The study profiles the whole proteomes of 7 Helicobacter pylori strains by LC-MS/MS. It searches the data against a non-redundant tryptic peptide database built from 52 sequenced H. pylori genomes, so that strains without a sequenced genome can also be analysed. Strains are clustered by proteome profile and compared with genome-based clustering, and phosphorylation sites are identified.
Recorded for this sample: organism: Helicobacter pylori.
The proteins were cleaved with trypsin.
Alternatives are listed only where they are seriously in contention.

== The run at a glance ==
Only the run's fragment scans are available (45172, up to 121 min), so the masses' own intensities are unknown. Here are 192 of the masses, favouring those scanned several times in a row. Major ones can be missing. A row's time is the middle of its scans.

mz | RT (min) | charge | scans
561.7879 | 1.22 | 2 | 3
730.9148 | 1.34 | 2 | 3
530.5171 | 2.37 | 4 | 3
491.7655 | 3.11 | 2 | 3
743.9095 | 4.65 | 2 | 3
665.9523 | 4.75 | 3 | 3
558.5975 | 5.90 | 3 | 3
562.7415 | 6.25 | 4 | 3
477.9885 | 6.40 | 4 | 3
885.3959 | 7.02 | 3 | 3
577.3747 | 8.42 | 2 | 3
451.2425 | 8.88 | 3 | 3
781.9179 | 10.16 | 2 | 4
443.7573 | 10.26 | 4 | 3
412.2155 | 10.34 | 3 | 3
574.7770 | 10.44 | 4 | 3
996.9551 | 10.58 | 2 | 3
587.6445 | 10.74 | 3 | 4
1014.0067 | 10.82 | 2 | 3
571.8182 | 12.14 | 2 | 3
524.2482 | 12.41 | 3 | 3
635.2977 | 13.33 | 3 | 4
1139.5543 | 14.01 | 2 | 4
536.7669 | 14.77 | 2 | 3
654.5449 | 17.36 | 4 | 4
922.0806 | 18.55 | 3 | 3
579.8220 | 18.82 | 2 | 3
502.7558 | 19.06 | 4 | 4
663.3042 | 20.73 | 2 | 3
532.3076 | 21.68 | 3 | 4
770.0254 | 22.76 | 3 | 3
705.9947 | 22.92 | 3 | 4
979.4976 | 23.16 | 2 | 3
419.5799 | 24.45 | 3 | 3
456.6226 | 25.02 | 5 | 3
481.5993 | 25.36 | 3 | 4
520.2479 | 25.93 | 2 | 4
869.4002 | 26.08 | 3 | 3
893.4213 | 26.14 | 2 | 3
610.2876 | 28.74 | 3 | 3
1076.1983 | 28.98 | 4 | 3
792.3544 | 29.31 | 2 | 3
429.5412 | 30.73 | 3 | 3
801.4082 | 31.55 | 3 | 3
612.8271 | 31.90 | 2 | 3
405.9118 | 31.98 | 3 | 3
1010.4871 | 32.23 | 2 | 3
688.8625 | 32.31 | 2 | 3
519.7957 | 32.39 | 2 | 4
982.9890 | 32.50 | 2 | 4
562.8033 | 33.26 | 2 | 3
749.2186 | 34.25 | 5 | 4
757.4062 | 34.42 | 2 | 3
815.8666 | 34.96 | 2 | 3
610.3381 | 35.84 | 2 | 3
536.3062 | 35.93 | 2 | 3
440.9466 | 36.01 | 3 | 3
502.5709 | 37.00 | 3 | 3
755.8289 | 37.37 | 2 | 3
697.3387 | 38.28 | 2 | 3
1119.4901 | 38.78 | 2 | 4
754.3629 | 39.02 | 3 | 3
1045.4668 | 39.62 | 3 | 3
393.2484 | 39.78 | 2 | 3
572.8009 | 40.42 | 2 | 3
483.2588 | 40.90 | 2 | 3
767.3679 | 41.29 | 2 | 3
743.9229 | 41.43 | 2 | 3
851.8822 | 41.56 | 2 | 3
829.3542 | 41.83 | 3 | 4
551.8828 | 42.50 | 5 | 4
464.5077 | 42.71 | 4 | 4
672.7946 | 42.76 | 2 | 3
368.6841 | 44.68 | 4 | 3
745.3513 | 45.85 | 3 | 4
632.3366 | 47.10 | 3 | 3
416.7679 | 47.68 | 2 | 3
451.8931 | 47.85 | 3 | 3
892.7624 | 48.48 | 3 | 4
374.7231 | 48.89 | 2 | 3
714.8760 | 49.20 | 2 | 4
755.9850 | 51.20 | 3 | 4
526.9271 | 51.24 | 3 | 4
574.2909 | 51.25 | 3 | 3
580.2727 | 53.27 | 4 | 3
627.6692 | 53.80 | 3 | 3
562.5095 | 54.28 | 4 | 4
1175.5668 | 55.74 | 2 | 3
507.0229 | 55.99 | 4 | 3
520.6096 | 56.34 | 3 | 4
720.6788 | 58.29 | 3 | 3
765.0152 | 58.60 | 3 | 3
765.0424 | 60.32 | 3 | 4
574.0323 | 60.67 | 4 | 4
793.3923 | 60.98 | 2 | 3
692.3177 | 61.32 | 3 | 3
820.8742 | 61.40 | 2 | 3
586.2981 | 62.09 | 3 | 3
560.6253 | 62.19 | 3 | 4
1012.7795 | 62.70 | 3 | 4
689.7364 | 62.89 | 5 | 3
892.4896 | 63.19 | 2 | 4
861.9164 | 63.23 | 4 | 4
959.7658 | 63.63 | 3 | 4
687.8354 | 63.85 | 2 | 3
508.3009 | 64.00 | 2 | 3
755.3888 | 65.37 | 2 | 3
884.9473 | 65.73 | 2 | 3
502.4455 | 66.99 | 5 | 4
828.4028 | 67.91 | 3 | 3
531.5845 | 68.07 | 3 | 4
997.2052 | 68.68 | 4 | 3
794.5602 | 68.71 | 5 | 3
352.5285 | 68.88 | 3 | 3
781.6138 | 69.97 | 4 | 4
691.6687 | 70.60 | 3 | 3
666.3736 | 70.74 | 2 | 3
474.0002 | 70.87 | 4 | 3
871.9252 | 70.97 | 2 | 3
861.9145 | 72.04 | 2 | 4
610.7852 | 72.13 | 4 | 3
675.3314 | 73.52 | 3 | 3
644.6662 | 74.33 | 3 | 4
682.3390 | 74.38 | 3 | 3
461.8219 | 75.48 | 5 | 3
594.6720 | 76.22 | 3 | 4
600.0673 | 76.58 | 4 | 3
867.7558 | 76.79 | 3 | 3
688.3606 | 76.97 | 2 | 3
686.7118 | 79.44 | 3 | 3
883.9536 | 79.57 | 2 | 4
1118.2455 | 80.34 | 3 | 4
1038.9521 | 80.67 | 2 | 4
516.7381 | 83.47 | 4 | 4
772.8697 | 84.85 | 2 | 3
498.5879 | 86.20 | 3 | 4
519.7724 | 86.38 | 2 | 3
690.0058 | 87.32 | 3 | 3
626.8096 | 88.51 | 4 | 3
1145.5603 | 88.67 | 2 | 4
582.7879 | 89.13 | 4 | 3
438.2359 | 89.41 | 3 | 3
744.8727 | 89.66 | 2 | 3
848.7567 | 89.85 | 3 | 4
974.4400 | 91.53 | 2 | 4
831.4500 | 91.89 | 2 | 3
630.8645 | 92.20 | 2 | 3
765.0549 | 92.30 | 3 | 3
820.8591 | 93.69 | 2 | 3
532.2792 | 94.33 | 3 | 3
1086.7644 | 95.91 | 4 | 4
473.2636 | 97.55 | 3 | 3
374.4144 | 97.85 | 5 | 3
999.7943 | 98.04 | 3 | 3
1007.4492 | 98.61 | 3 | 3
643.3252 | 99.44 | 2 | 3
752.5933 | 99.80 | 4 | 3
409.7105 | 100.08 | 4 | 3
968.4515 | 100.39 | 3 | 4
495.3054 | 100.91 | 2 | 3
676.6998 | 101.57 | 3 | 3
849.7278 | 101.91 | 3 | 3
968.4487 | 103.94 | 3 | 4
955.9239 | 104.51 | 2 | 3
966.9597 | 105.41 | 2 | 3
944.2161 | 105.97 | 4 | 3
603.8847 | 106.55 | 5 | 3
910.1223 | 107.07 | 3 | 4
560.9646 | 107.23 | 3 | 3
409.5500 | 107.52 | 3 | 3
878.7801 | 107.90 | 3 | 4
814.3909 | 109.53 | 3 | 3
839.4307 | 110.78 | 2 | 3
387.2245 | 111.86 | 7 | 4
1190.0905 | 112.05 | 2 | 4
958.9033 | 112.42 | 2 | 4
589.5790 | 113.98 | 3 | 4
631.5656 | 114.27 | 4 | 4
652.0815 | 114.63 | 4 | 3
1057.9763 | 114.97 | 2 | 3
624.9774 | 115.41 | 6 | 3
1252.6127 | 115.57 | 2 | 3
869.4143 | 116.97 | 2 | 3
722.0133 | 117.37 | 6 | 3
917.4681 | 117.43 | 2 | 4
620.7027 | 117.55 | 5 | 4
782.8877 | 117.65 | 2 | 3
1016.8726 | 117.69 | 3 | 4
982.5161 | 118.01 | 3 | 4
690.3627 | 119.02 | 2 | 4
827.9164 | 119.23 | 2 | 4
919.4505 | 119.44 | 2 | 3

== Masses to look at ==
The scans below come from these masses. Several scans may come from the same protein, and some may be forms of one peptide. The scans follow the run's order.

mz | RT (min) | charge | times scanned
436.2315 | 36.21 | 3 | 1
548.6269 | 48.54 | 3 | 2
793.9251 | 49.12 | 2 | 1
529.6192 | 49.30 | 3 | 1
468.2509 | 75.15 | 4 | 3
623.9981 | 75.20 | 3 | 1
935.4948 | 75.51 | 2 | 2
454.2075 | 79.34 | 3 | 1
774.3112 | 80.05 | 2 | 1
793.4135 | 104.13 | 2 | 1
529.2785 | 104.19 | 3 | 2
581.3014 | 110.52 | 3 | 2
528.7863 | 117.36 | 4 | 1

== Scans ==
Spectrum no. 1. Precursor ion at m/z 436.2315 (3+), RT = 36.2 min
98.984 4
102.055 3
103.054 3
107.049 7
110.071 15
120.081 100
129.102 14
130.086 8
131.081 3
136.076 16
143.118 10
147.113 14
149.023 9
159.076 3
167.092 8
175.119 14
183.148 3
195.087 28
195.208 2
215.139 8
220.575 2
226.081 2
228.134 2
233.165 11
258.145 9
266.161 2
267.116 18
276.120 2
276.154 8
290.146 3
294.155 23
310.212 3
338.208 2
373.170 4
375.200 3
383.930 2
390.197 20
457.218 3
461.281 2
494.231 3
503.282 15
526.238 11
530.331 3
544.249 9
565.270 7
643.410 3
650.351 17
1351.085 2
Plausible peptides:
1. GHVYSLFINEK (prob. 99%)
Protein: tRNA N6-adenosine threonylcarbamoyltransferase (tsaD, A0A6F8E8N4)
Interpreted peaks: 102.06 [immonium E], 110.07 [immonium H], 120.08 [immonium F], 129.10 [y1-H2O], 130.09 [y1-NH3], 136.08 [immonium Y], 147.11 [y1], 167.09 [a2], 195.09 [b2], 228.13 [int IN], 258.15 [y2-H2O], 266.16 [a3], 276.15 [y2], 294.16 [b3], 373.17 [y3-NH3], 375.20 [int FIN], 390.20 [y3], 457.22 [b4], 503.28 [y4], 526.24 [b5-H2O], 544.25 [b5], 650.35 [y5]

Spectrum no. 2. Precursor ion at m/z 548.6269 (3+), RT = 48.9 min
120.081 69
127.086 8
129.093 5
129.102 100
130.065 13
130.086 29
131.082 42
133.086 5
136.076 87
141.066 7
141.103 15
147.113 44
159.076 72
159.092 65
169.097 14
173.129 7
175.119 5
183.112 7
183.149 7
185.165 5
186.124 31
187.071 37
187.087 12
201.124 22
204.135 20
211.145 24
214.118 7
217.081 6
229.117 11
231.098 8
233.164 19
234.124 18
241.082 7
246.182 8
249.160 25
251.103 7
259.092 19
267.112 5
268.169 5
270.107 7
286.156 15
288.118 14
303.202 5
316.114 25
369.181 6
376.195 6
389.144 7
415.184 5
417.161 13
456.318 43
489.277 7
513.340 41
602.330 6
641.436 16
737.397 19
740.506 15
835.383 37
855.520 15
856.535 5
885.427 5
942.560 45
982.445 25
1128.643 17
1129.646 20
Plausible peptides:
1. TGEEVWSDVK(cam)PIVK (prob. 70%)
2. something unlisted (prob. 30%)
Protein: Penicillin-binding protein activator LpoB (lpoB, A0AB37UYN0), if the peptide is right
Interpreted peaks: 129.10 [y1-H2O], 130.09 [y1-NH3], 131.08 [a2], 141.07 [b2-H2O], 147.11 [y1], 159.08 [b2], 159.09 [immonium W], 246.18 [y2], 270.11 [b3-H2O], 288.12 [b3], 316.11 [int GEE], 389.14 [int WSD], 415.18 [int GEEV], 417.16 [b4], 456.32 [y4], 641.44 [y5], 740.51 [y6], 942.56 [y8], 1128.64 [y9], 1129.65 [y9 M+1]

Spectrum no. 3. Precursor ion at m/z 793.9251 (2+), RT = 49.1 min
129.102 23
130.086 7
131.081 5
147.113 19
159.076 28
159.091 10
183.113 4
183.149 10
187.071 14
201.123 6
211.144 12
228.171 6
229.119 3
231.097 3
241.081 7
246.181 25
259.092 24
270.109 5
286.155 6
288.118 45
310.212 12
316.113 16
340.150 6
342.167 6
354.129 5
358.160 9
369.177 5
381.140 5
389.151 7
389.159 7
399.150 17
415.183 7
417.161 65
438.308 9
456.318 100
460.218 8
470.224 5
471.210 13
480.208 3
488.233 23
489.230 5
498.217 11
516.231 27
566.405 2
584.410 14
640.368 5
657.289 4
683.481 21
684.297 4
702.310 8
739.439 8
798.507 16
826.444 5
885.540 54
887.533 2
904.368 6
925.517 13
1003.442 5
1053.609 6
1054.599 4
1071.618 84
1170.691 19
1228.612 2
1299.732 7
Plausible peptides:
1. TGEEVWSDVKPIVK (prob. 99%)
Protein: Penicillin-binding protein activator LpoB (lpoB, A0AB37UYN0)
Interpreted peaks: 129.10 [y1-H2O], 130.09 [y1-NH3], 131.08 [a2], 147.11 [y1], 159.08 [b2], 159.09 [immonium W], 183.15 [int PI-CO], 187.07 [int GE], 201.12 [int EV-CO], 211.14 [int PI], 228.17 [y2-H2O], 229.12 [int EV], 231.10 [int EE-CO], 241.08 [int EE-H2O], 246.18 [y2], 259.09 [int EE], 270.11 [b3-H2O], 286.16 [int VW], 288.12 [b3], 310.21 [int PIV], 316.11 [int GEE], 340.15 [int EEV-H2O], 358.16 [int EEV], 399.15 [b4-H2O], 415.18 [int GEEV], 417.16 [b4], 438.31 [y4-H2O], 456.32 [y4], 488.23 [a5], 498.22 [b5-H2O], 516.23 [b5], 584.41 [y5], 683.48 [y6], 684.30 [b6-H2O], 702.31 [b6], 798.51 [y7], 885.54 [y8], 904.37 [b8], 1003.44 [b9], 1053.61 [y9-H2O], 1054.60 [y9-NH3], 1071.62 [y9], 1170.69 [y10], 1299.73 [y11]

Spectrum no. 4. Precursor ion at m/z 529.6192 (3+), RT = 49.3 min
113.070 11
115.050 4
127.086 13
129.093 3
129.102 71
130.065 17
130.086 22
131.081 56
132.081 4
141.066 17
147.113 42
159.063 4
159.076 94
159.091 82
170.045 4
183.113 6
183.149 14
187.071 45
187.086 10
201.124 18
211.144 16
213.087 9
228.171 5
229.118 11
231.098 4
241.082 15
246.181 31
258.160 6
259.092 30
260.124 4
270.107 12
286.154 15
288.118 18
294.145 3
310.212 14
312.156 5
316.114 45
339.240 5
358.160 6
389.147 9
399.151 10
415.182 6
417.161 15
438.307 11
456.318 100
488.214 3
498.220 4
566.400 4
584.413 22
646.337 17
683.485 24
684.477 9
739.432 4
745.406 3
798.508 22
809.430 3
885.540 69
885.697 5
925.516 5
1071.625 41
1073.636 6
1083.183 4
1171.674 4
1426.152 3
Same neutral mass as scan 3, in a different charge state and at about the same time. Recurring here: that scan's y1, y2, y4, y5, y6, y7, y8 and y9.
Plausible peptides:
1. TGEEVWSDVKPIVK (prob. 99%)
Protein: Penicillin-binding protein activator LpoB (lpoB, A0AB37UYN0)
Interpreted peaks: 129.10 [y1-H2O], 130.09 [y1-NH3], 131.08 [a2], 141.07 [b2-H2O], 147.11 [y1], 159.08 [b2], 159.09 [immonium W], 183.15 [int PI-CO], 187.07 [int GE], 201.12 [int EV-CO], 211.14 [int PI], 228.17 [y2-H2O], 229.12 [int EV], 231.10 [int EE-CO], 241.08 [int EE-H2O], 246.18 [y2], 258.16 [int VW-CO], 259.09 [int EE], 260.12 [a3], 270.11 [b3-H2O], 286.15 [int VW], 288.12 [b3], 310.21 [int PIV], 316.11 [int GEE], 339.24 [int KPI], 358.16 [int EEV], 389.15 [int WSD], 399.15 [b4-H2O], 415.18 [int GEEV], 417.16 [b4], 438.31 [y4-H2O], 456.32 [y4], 488.21 [int VWSD], 498.22 [b5-H2O], 584.41 [y5], 683.49 [y6], 798.51 [y7], 885.54 [y8], 1071.63 [y9]

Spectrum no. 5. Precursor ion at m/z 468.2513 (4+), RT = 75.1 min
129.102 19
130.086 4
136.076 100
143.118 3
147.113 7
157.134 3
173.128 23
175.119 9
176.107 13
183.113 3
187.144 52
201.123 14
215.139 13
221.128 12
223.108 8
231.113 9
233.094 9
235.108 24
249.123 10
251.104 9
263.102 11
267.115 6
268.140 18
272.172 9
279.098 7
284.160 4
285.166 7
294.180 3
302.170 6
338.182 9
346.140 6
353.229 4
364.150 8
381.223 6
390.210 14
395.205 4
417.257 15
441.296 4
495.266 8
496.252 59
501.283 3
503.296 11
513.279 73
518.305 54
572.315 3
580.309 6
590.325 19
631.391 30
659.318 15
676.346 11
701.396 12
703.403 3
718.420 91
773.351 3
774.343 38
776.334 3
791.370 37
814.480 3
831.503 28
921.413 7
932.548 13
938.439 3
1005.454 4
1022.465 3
Plausible peptides:
1. QRLDYDFTLSLTNRK (prob. 99%)
Protein: Penicillin-binding protein activator LpoB (lpoB, A0AB37UYN0)
Interpreted peaks: 129.10 [y1-H2O], 130.09 [y1-NH3], 136.08 [immonium Y], 147.11 [y1], 173.13 [int LS-CO], 183.11 [int LS-H2O], 187.14 [int TL-CO], 201.12 [int LS], 215.14 [int TL], 221.13 [int FT-CO], 231.11 [int FT-H2O], 235.11 [int DF-CO], 249.12 [int FT], 251.10 [int DY-CO], 263.10 [int DF], 268.14 [b2-NH3], 279.10 [int DY], 284.16 [int TLS-H2O], 285.17 [b2], 302.17 [int TLS], 346.14 [int DFT-H2O], 364.15 [int DFT], 381.22 [b3-NH3], 417.26 [y3], 495.27 [b4-H2O], 496.25 [b4-NH3], 501.28 [y4-NH3], 513.28 [b4], 518.31 [y4], 631.39 [y5], 659.32 [b5-NH3], 676.35 [b5], 701.40 [y6-NH3], 718.42 [y6], 773.35 [b6-H2O], 774.34 [b6-NH3], 791.37 [b6], 814.48 [y7-NH3], 831.50 [y7], 921.41 [b7-NH3], 932.55 [y8], 938.44 [b7], 1022.47 [b8-NH3]

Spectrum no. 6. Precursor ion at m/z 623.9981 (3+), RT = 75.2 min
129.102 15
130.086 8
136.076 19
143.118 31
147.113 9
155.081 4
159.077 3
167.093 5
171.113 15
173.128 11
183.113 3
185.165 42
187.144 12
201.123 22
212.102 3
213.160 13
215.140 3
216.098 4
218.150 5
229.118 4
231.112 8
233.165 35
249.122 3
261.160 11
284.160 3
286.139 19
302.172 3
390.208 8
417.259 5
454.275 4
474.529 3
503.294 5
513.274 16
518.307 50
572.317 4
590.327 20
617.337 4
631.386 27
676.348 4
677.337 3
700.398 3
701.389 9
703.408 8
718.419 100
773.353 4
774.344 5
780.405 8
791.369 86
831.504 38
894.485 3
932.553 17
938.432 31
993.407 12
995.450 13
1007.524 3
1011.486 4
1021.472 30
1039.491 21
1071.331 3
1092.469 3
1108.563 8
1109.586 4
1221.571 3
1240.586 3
The same neutral mass as scan 5, at another charge and at about the same time. The peaks in common include scan 5's b7, y1, y3, y4, y5, y6, y7 and y8.
Plausible peptides:
1. QRLDYDFTLSLTNRK (prob. 99%)
Protein: Penicillin-binding protein activator LpoB (lpoB, A0AB37UYN0)
Interpreted peaks: 129.10 [y1-H2O], 130.09 [y1-NH3], 136.08 [immonium Y], 147.11 [y1], 173.13 [int LS-CO], 183.11 [int LS-H2O], 187.14 [int TL-CO], 201.12 [int LS], 215.14 [int TL], 216.10 [int TN], 229.12 [int LD], 231.11 [int FT-H2O], 249.12 [int FT], 284.16 [int TLS-H2O], 302.17 [int TLS], 417.26 [y3], 513.27 [b4], 518.31 [y4], 631.39 [y5], 676.35 [b5], 700.40 [y6-H2O], 701.39 [y6-NH3], 718.42 [y6], 773.35 [b6-H2O], 774.34 [b6-NH3], 791.37 [b6], 831.50 [y7], 932.55 [y8], 938.43 [b7], 1011.49 [a8], 1021.47 [b8-H2O], 1039.49 [b8], 1221.57 [b10-H2O]

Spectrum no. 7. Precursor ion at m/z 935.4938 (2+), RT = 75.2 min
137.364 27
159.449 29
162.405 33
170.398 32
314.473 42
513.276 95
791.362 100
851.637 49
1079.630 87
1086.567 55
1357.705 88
Plausible peptides:
1. QRLDYDFTLSLTNRK (prob. 60%)
2. something unlisted (prob. 40%)
Protein: Penicillin-binding protein activator LpoB (lpoB, A0AB37UYN0), if the peptide is right
Interpreted peaks: 513.28 [b4], 791.36 [b6], 1079.63 [y9], 1357.71 [y11]

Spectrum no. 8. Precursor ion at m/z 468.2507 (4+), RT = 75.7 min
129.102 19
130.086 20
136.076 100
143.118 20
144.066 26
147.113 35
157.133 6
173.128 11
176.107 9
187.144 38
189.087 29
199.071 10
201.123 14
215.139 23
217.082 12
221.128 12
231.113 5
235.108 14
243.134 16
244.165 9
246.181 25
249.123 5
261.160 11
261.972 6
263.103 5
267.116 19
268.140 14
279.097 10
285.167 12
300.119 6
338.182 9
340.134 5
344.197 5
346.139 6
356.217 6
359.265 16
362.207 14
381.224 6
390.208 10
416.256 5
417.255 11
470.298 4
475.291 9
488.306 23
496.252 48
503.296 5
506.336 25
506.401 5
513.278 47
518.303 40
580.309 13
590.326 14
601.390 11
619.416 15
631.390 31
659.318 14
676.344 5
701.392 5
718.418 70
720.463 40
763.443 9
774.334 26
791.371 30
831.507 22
The same neutral mass as scan 6, at another charge and at about the same time. The peaks in common include scan 6's b5, b6, y1, y3, y4, y5, y6 and y7.
Plausible peptides:
1. QRLDYDFTLSLTNRK (prob. 99%)
Protein: Penicillin-binding protein activator LpoB (lpoB, A0AB37UYN0)
Interpreted peaks: 129.10 [y1-H2O], 130.09 [y1-NH3], 136.08 [immonium Y], 147.11 [y1], 173.13 [int LS-CO], 187.14 [int TL-CO], 201.12 [int LS], 215.14 [int TL], 221.13 [int FT-CO], 231.11 [int FT-H2O], 235.11 [int DF-CO], 249.12 [int FT], 263.10 [int DF], 268.14 [b2-NH3], 279.10 [int DY], 285.17 [b2], 344.20 [int FTL-H2O], 362.21 [int FTL], 381.22 [b3-NH3], 416.26 [y7++], 417.26 [y3], 496.25 [b4-NH3], 513.28 [b4], 518.30 [y4], 631.39 [y5], 659.32 [b5-NH3], 676.34 [b5], 701.39 [y6-NH3], 718.42 [y6], 774.33 [b6-NH3], 791.37 [b6], 831.51 [y7]

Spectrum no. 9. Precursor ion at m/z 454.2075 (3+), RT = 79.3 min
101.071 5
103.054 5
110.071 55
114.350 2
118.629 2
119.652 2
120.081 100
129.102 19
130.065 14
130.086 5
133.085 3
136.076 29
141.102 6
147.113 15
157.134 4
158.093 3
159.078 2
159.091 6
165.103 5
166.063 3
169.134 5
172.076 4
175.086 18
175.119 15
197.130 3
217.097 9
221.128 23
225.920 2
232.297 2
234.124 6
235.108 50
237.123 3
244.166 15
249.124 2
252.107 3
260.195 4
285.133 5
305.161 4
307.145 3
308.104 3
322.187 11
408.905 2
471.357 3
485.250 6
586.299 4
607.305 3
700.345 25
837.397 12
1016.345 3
Plausible peptides:
1. DFNFHNTYFR (prob. 99%)
Protein: Outer membrane protein (C2R92_08560, A0A2T6SJ01)
Interpreted peaks: 110.07 [immonium H], 120.08 [immonium F], 136.08 [immonium Y], 158.09 [y1-NH3], 175.12 [y1], 235.11 [a2], 252.11 [int HN], 285.13 [int FH], 305.16 [y2-NH3], 322.19 [y2], 485.25 [y3], 586.30 [y4], 700.35 [y5], 837.40 [y6]

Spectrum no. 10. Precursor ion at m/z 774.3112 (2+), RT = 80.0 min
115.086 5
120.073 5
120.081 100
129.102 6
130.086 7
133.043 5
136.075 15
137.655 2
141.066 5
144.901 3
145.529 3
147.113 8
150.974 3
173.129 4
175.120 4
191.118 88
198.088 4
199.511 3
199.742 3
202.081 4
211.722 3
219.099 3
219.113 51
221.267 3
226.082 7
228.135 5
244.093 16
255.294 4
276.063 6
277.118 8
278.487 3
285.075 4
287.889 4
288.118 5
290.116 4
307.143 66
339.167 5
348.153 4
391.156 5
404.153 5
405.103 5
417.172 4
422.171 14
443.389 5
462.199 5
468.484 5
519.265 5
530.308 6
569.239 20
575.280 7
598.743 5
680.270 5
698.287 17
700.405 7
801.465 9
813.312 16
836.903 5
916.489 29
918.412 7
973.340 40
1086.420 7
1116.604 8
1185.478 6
Plausible peptides:
1. AFENLC(cam)DEFDC(cam)K (prob. 99%)
Protein: tRNA N6-adenosine threonylcarbamoyltransferase (tsaD, A0A6F8E8N4)
Interpreted peaks: 120.08 [immonium F], 129.10 [y1-H2O], 130.09 [y1-NH3], 133.04 [immonium C(cam)], 147.11 [y1], 191.12 [a2], 219.11 [b2], 226.08 [int EN-H2O], 228.14 [int NL], 244.09 [int EN], 276.06 [int C(cam)D], 277.12 [int FE], 290.12 [y2-NH3], 307.14 [y2], 348.15 [b3], 404.15 [y3-H2O], 422.17 [y3], 462.20 [b4], 569.24 [y4], 575.28 [b5], 680.27 [y5-H2O], 698.29 [y5], 813.31 [y6], 973.34 [y7], 1086.42 [y8]

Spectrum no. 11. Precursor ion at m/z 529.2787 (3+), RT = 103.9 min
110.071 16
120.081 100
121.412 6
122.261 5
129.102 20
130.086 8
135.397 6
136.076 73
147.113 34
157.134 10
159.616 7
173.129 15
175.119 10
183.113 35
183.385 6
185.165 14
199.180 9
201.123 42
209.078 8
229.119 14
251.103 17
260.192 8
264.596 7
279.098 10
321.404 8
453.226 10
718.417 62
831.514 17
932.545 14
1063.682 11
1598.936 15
Relative to scan 6, this peptide measures about 284.16 Da lighter. Shared peaks include that scan's y1, y6, y7 and y8. Shifted by that mass: scan 6's b4 to 229.12 (b2 here).
Plausible peptides:
1. LDYDFTLSLTNRK (prob. 90%)
Protein: Penicillin-binding protein activator LpoB (lpoB, A0AB37UYN0)
Interpreted peaks: 120.08 [immonium F], 129.10 [y1-H2O], 130.09 [y1-NH3], 136.08 [immonium Y], 147.11 [y1], 201.12 [a2], 229.12 [b2], 251.10 [int DY-CO], 279.10 [int DY], 718.42 [y6], 831.51 [y7], 932.55 [y8]

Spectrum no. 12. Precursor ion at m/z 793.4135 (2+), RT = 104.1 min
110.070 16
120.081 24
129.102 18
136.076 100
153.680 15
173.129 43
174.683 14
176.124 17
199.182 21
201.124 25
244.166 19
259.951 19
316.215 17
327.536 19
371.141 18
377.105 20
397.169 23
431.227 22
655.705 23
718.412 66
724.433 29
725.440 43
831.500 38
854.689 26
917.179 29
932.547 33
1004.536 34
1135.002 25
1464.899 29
Same neutral mass as scan 11, in a different charge state and at about the same time. The peaks in common include that scan's y6, y7 and y8.
Plausible peptides:
1. LDYDFTLSLTNRK (prob. 90%)
Protein: Penicillin-binding protein activator LpoB (lpoB, A0AB37UYN0)
Interpreted peaks: 120.08 [immonium F], 129.10 [y1-H2O], 136.08 [immonium Y], 201.12 [a2], 718.41 [y6], 831.50 [y7], 932.55 [y8]

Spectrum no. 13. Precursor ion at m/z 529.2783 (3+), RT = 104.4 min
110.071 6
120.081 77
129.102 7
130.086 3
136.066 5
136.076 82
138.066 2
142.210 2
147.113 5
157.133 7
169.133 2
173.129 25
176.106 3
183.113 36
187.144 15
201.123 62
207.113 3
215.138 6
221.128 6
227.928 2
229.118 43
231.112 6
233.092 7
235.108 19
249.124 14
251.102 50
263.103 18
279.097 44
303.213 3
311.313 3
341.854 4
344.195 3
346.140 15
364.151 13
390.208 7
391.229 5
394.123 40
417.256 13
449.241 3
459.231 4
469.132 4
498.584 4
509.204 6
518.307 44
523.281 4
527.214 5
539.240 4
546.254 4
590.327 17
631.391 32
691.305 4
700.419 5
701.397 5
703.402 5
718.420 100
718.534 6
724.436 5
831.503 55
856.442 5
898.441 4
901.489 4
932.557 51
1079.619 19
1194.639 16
Same neutral mass as scan 12, in a different charge state and at about the same time. Recurring here: scan 12's y6, y7 and y8.
Plausible peptides:
1. LDYDFTLSLTNRK (prob. 99%)
Protein: Penicillin-binding protein activator LpoB (lpoB, A0AB37UYN0)
Interpreted peaks: 120.08 [immonium F], 129.10 [y1-H2O], 130.09 [y1-NH3], 136.08 [immonium Y], 147.11 [y1], 187.14 [int TL-CO], 201.12 [a2], 215.14 [int TL], 221.13 [int FT-CO], 229.12 [b2], 231.11 [int FT-H2O], 235.11 [int DF-CO], 249.12 [int FT], 251.10 [int DY-CO], 263.10 [int DF], 279.10 [int DY], 303.21 [y2], 346.14 [int DFT-H2O], 364.15 [int DFT], 394.12 [int DYD], 417.26 [y3], 449.24 [int FTLS], 518.31 [y4], 527.21 [int YDFT], 631.39 [y5], 701.40 [y6-NH3], 718.42 [y6], 831.50 [y7], 932.56 [y8], 1079.62 [y9], 1194.64 [y10]

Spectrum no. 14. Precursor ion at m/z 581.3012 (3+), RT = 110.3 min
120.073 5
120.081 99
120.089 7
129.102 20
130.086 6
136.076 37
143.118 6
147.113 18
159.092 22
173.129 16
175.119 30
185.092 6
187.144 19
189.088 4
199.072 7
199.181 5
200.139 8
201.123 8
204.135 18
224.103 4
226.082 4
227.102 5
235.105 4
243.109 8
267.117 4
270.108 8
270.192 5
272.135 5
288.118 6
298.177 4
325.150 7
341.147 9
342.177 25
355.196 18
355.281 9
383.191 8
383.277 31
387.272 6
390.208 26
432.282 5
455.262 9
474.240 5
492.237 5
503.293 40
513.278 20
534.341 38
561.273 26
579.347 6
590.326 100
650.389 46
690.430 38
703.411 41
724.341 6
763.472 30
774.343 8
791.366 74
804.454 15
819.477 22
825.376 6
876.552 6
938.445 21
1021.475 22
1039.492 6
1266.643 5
Compared with scan 6, the neutral mass is about 128.09 Da lighter. Recurring here: that scan's b4, b6, b7 and b8. Moved by the same mass: that scan's y4 to 390.21 (y3 here), y5 to 503.29 (y4 here), y6 to 590.33 (y5 here), y7 to 703.41 (y6 here), y8 to 804.45 (y7 here).
Plausible peptides:
1. QRLDYDFTLSLTNR (prob. 99%)
Protein: Penicillin-binding protein activator LpoB (lpoB, A0AB37UYN0)
Interpreted peaks: 120.08 [immonium F], 136.08 [immonium Y], 173.13 [int LS-CO], 175.12 [y1], 201.12 [int LS], 270.19 [int RL], 272.14 [y2-NH3], 390.21 [y3], 503.29 [y4], 513.28 [b4], 590.33 [y5], 703.41 [y6], 774.34 [b6-NH3], 791.37 [b6], 804.45 [y7], 938.45 [b7], 1021.48 [b8-H2O], 1039.49 [b8]

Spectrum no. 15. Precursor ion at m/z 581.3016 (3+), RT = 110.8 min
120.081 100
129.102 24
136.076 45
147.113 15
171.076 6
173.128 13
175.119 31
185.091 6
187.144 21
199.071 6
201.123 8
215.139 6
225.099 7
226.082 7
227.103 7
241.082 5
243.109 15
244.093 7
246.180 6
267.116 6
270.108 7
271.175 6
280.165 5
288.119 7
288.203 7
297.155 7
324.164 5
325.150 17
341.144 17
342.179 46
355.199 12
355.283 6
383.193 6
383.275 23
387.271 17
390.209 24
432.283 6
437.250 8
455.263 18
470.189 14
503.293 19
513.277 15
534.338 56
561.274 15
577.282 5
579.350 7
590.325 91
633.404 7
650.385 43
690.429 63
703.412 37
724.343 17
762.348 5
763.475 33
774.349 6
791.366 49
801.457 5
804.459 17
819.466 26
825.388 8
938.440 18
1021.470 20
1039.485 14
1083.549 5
The same precursor as scan 14. Recurring here: scan 14's b7, b8, y1, y3, y4, y5, y6 and y7.
Plausible peptides:
1. QRLDYDFTLSLTNR (prob. 99%)
Protein: Penicillin-binding protein activator LpoB (lpoB, A0AB37UYN0)
Interpreted peaks: 120.08 [immonium F], 136.08 [immonium Y], 173.13 [int LS-CO], 175.12 [y1], 187.14 [int TL-CO], 201.12 [int LS], 215.14 [int TL], 390.21 [y3], 503.29 [y4], 513.28 [b4], 590.33 [y5], 703.41 [y6], 791.37 [b6], 804.46 [y7], 938.44 [b7], 1021.47 [b8-H2O], 1039.49 [b8]

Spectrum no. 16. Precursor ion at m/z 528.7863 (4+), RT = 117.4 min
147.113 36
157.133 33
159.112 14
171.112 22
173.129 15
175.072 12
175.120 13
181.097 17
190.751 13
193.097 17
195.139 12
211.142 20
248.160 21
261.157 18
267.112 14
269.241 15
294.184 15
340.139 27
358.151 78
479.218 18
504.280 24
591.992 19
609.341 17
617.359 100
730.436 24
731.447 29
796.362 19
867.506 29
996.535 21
Plausible peptides:
1. IGYHFQSVAIEHLIQQTK (prob. 90%)
Protein: a variant or close relative of tRNA N6-adenosine threonylcarbamoyltransferase (tsaD, A0A6F8E8N4)
Interpreted peaks: 147.11 [y1], 171.11 [b2], 248.16 [y2], 358.15 [int GYH], 504.28 [y4], 617.36 [y5], 730.44 [y6], 867.51 [y7], 996.54 [y8]

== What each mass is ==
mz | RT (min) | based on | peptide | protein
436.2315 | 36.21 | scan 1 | GHVYSLFINEK | tsaD
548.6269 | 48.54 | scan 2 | TGEEVWSDVK(cam)PIVK (uncertain) | lpoB, if the peptide is right
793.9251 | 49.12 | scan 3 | TGEEVWSDVKPIVK | lpoB
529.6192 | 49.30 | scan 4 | TGEEVWSDVKPIVK | lpoB
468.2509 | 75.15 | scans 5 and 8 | QRLDYDFTLSLTNRK | lpoB
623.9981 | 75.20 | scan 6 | QRLDYDFTLSLTNRK | lpoB
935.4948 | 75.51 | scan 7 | QRLDYDFTLSLTNRK (uncertain) | lpoB, if the peptide is right
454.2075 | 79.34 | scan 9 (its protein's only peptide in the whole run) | DFNFHNTYFR | Outer membrane protein (A0A2T6SJ01) (rests on one peptide)
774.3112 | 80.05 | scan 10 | AFENLC(cam)DEFDC(cam)K | tsaD
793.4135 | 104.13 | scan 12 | LDYDFTLSLTNRK | lpoB
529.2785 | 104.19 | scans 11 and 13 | LDYDFTLSLTNRK | lpoB
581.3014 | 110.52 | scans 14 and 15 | QRLDYDFTLSLTNR | lpoB
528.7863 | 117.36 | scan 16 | IGYHFQSVAIEHLIQQTK | a variant or close relative of tsaD

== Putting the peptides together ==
- Scans 1, 10 and 16: 3 peptides of tRNA N6-adenosine threonylcarbamoyltransferase (tsaD, A0A6F8E8N4) or of its close relatives.
- Scans 3, 4, 5, 6, 8, 11, 12, 13, 14 and 15: 4 peptides of Penicillin-binding protein activator LpoB (lpoB, A0AB37UYN0). These scans cover residues 174-202 of its 210 residues. Scans 2 and 7 may belong here too.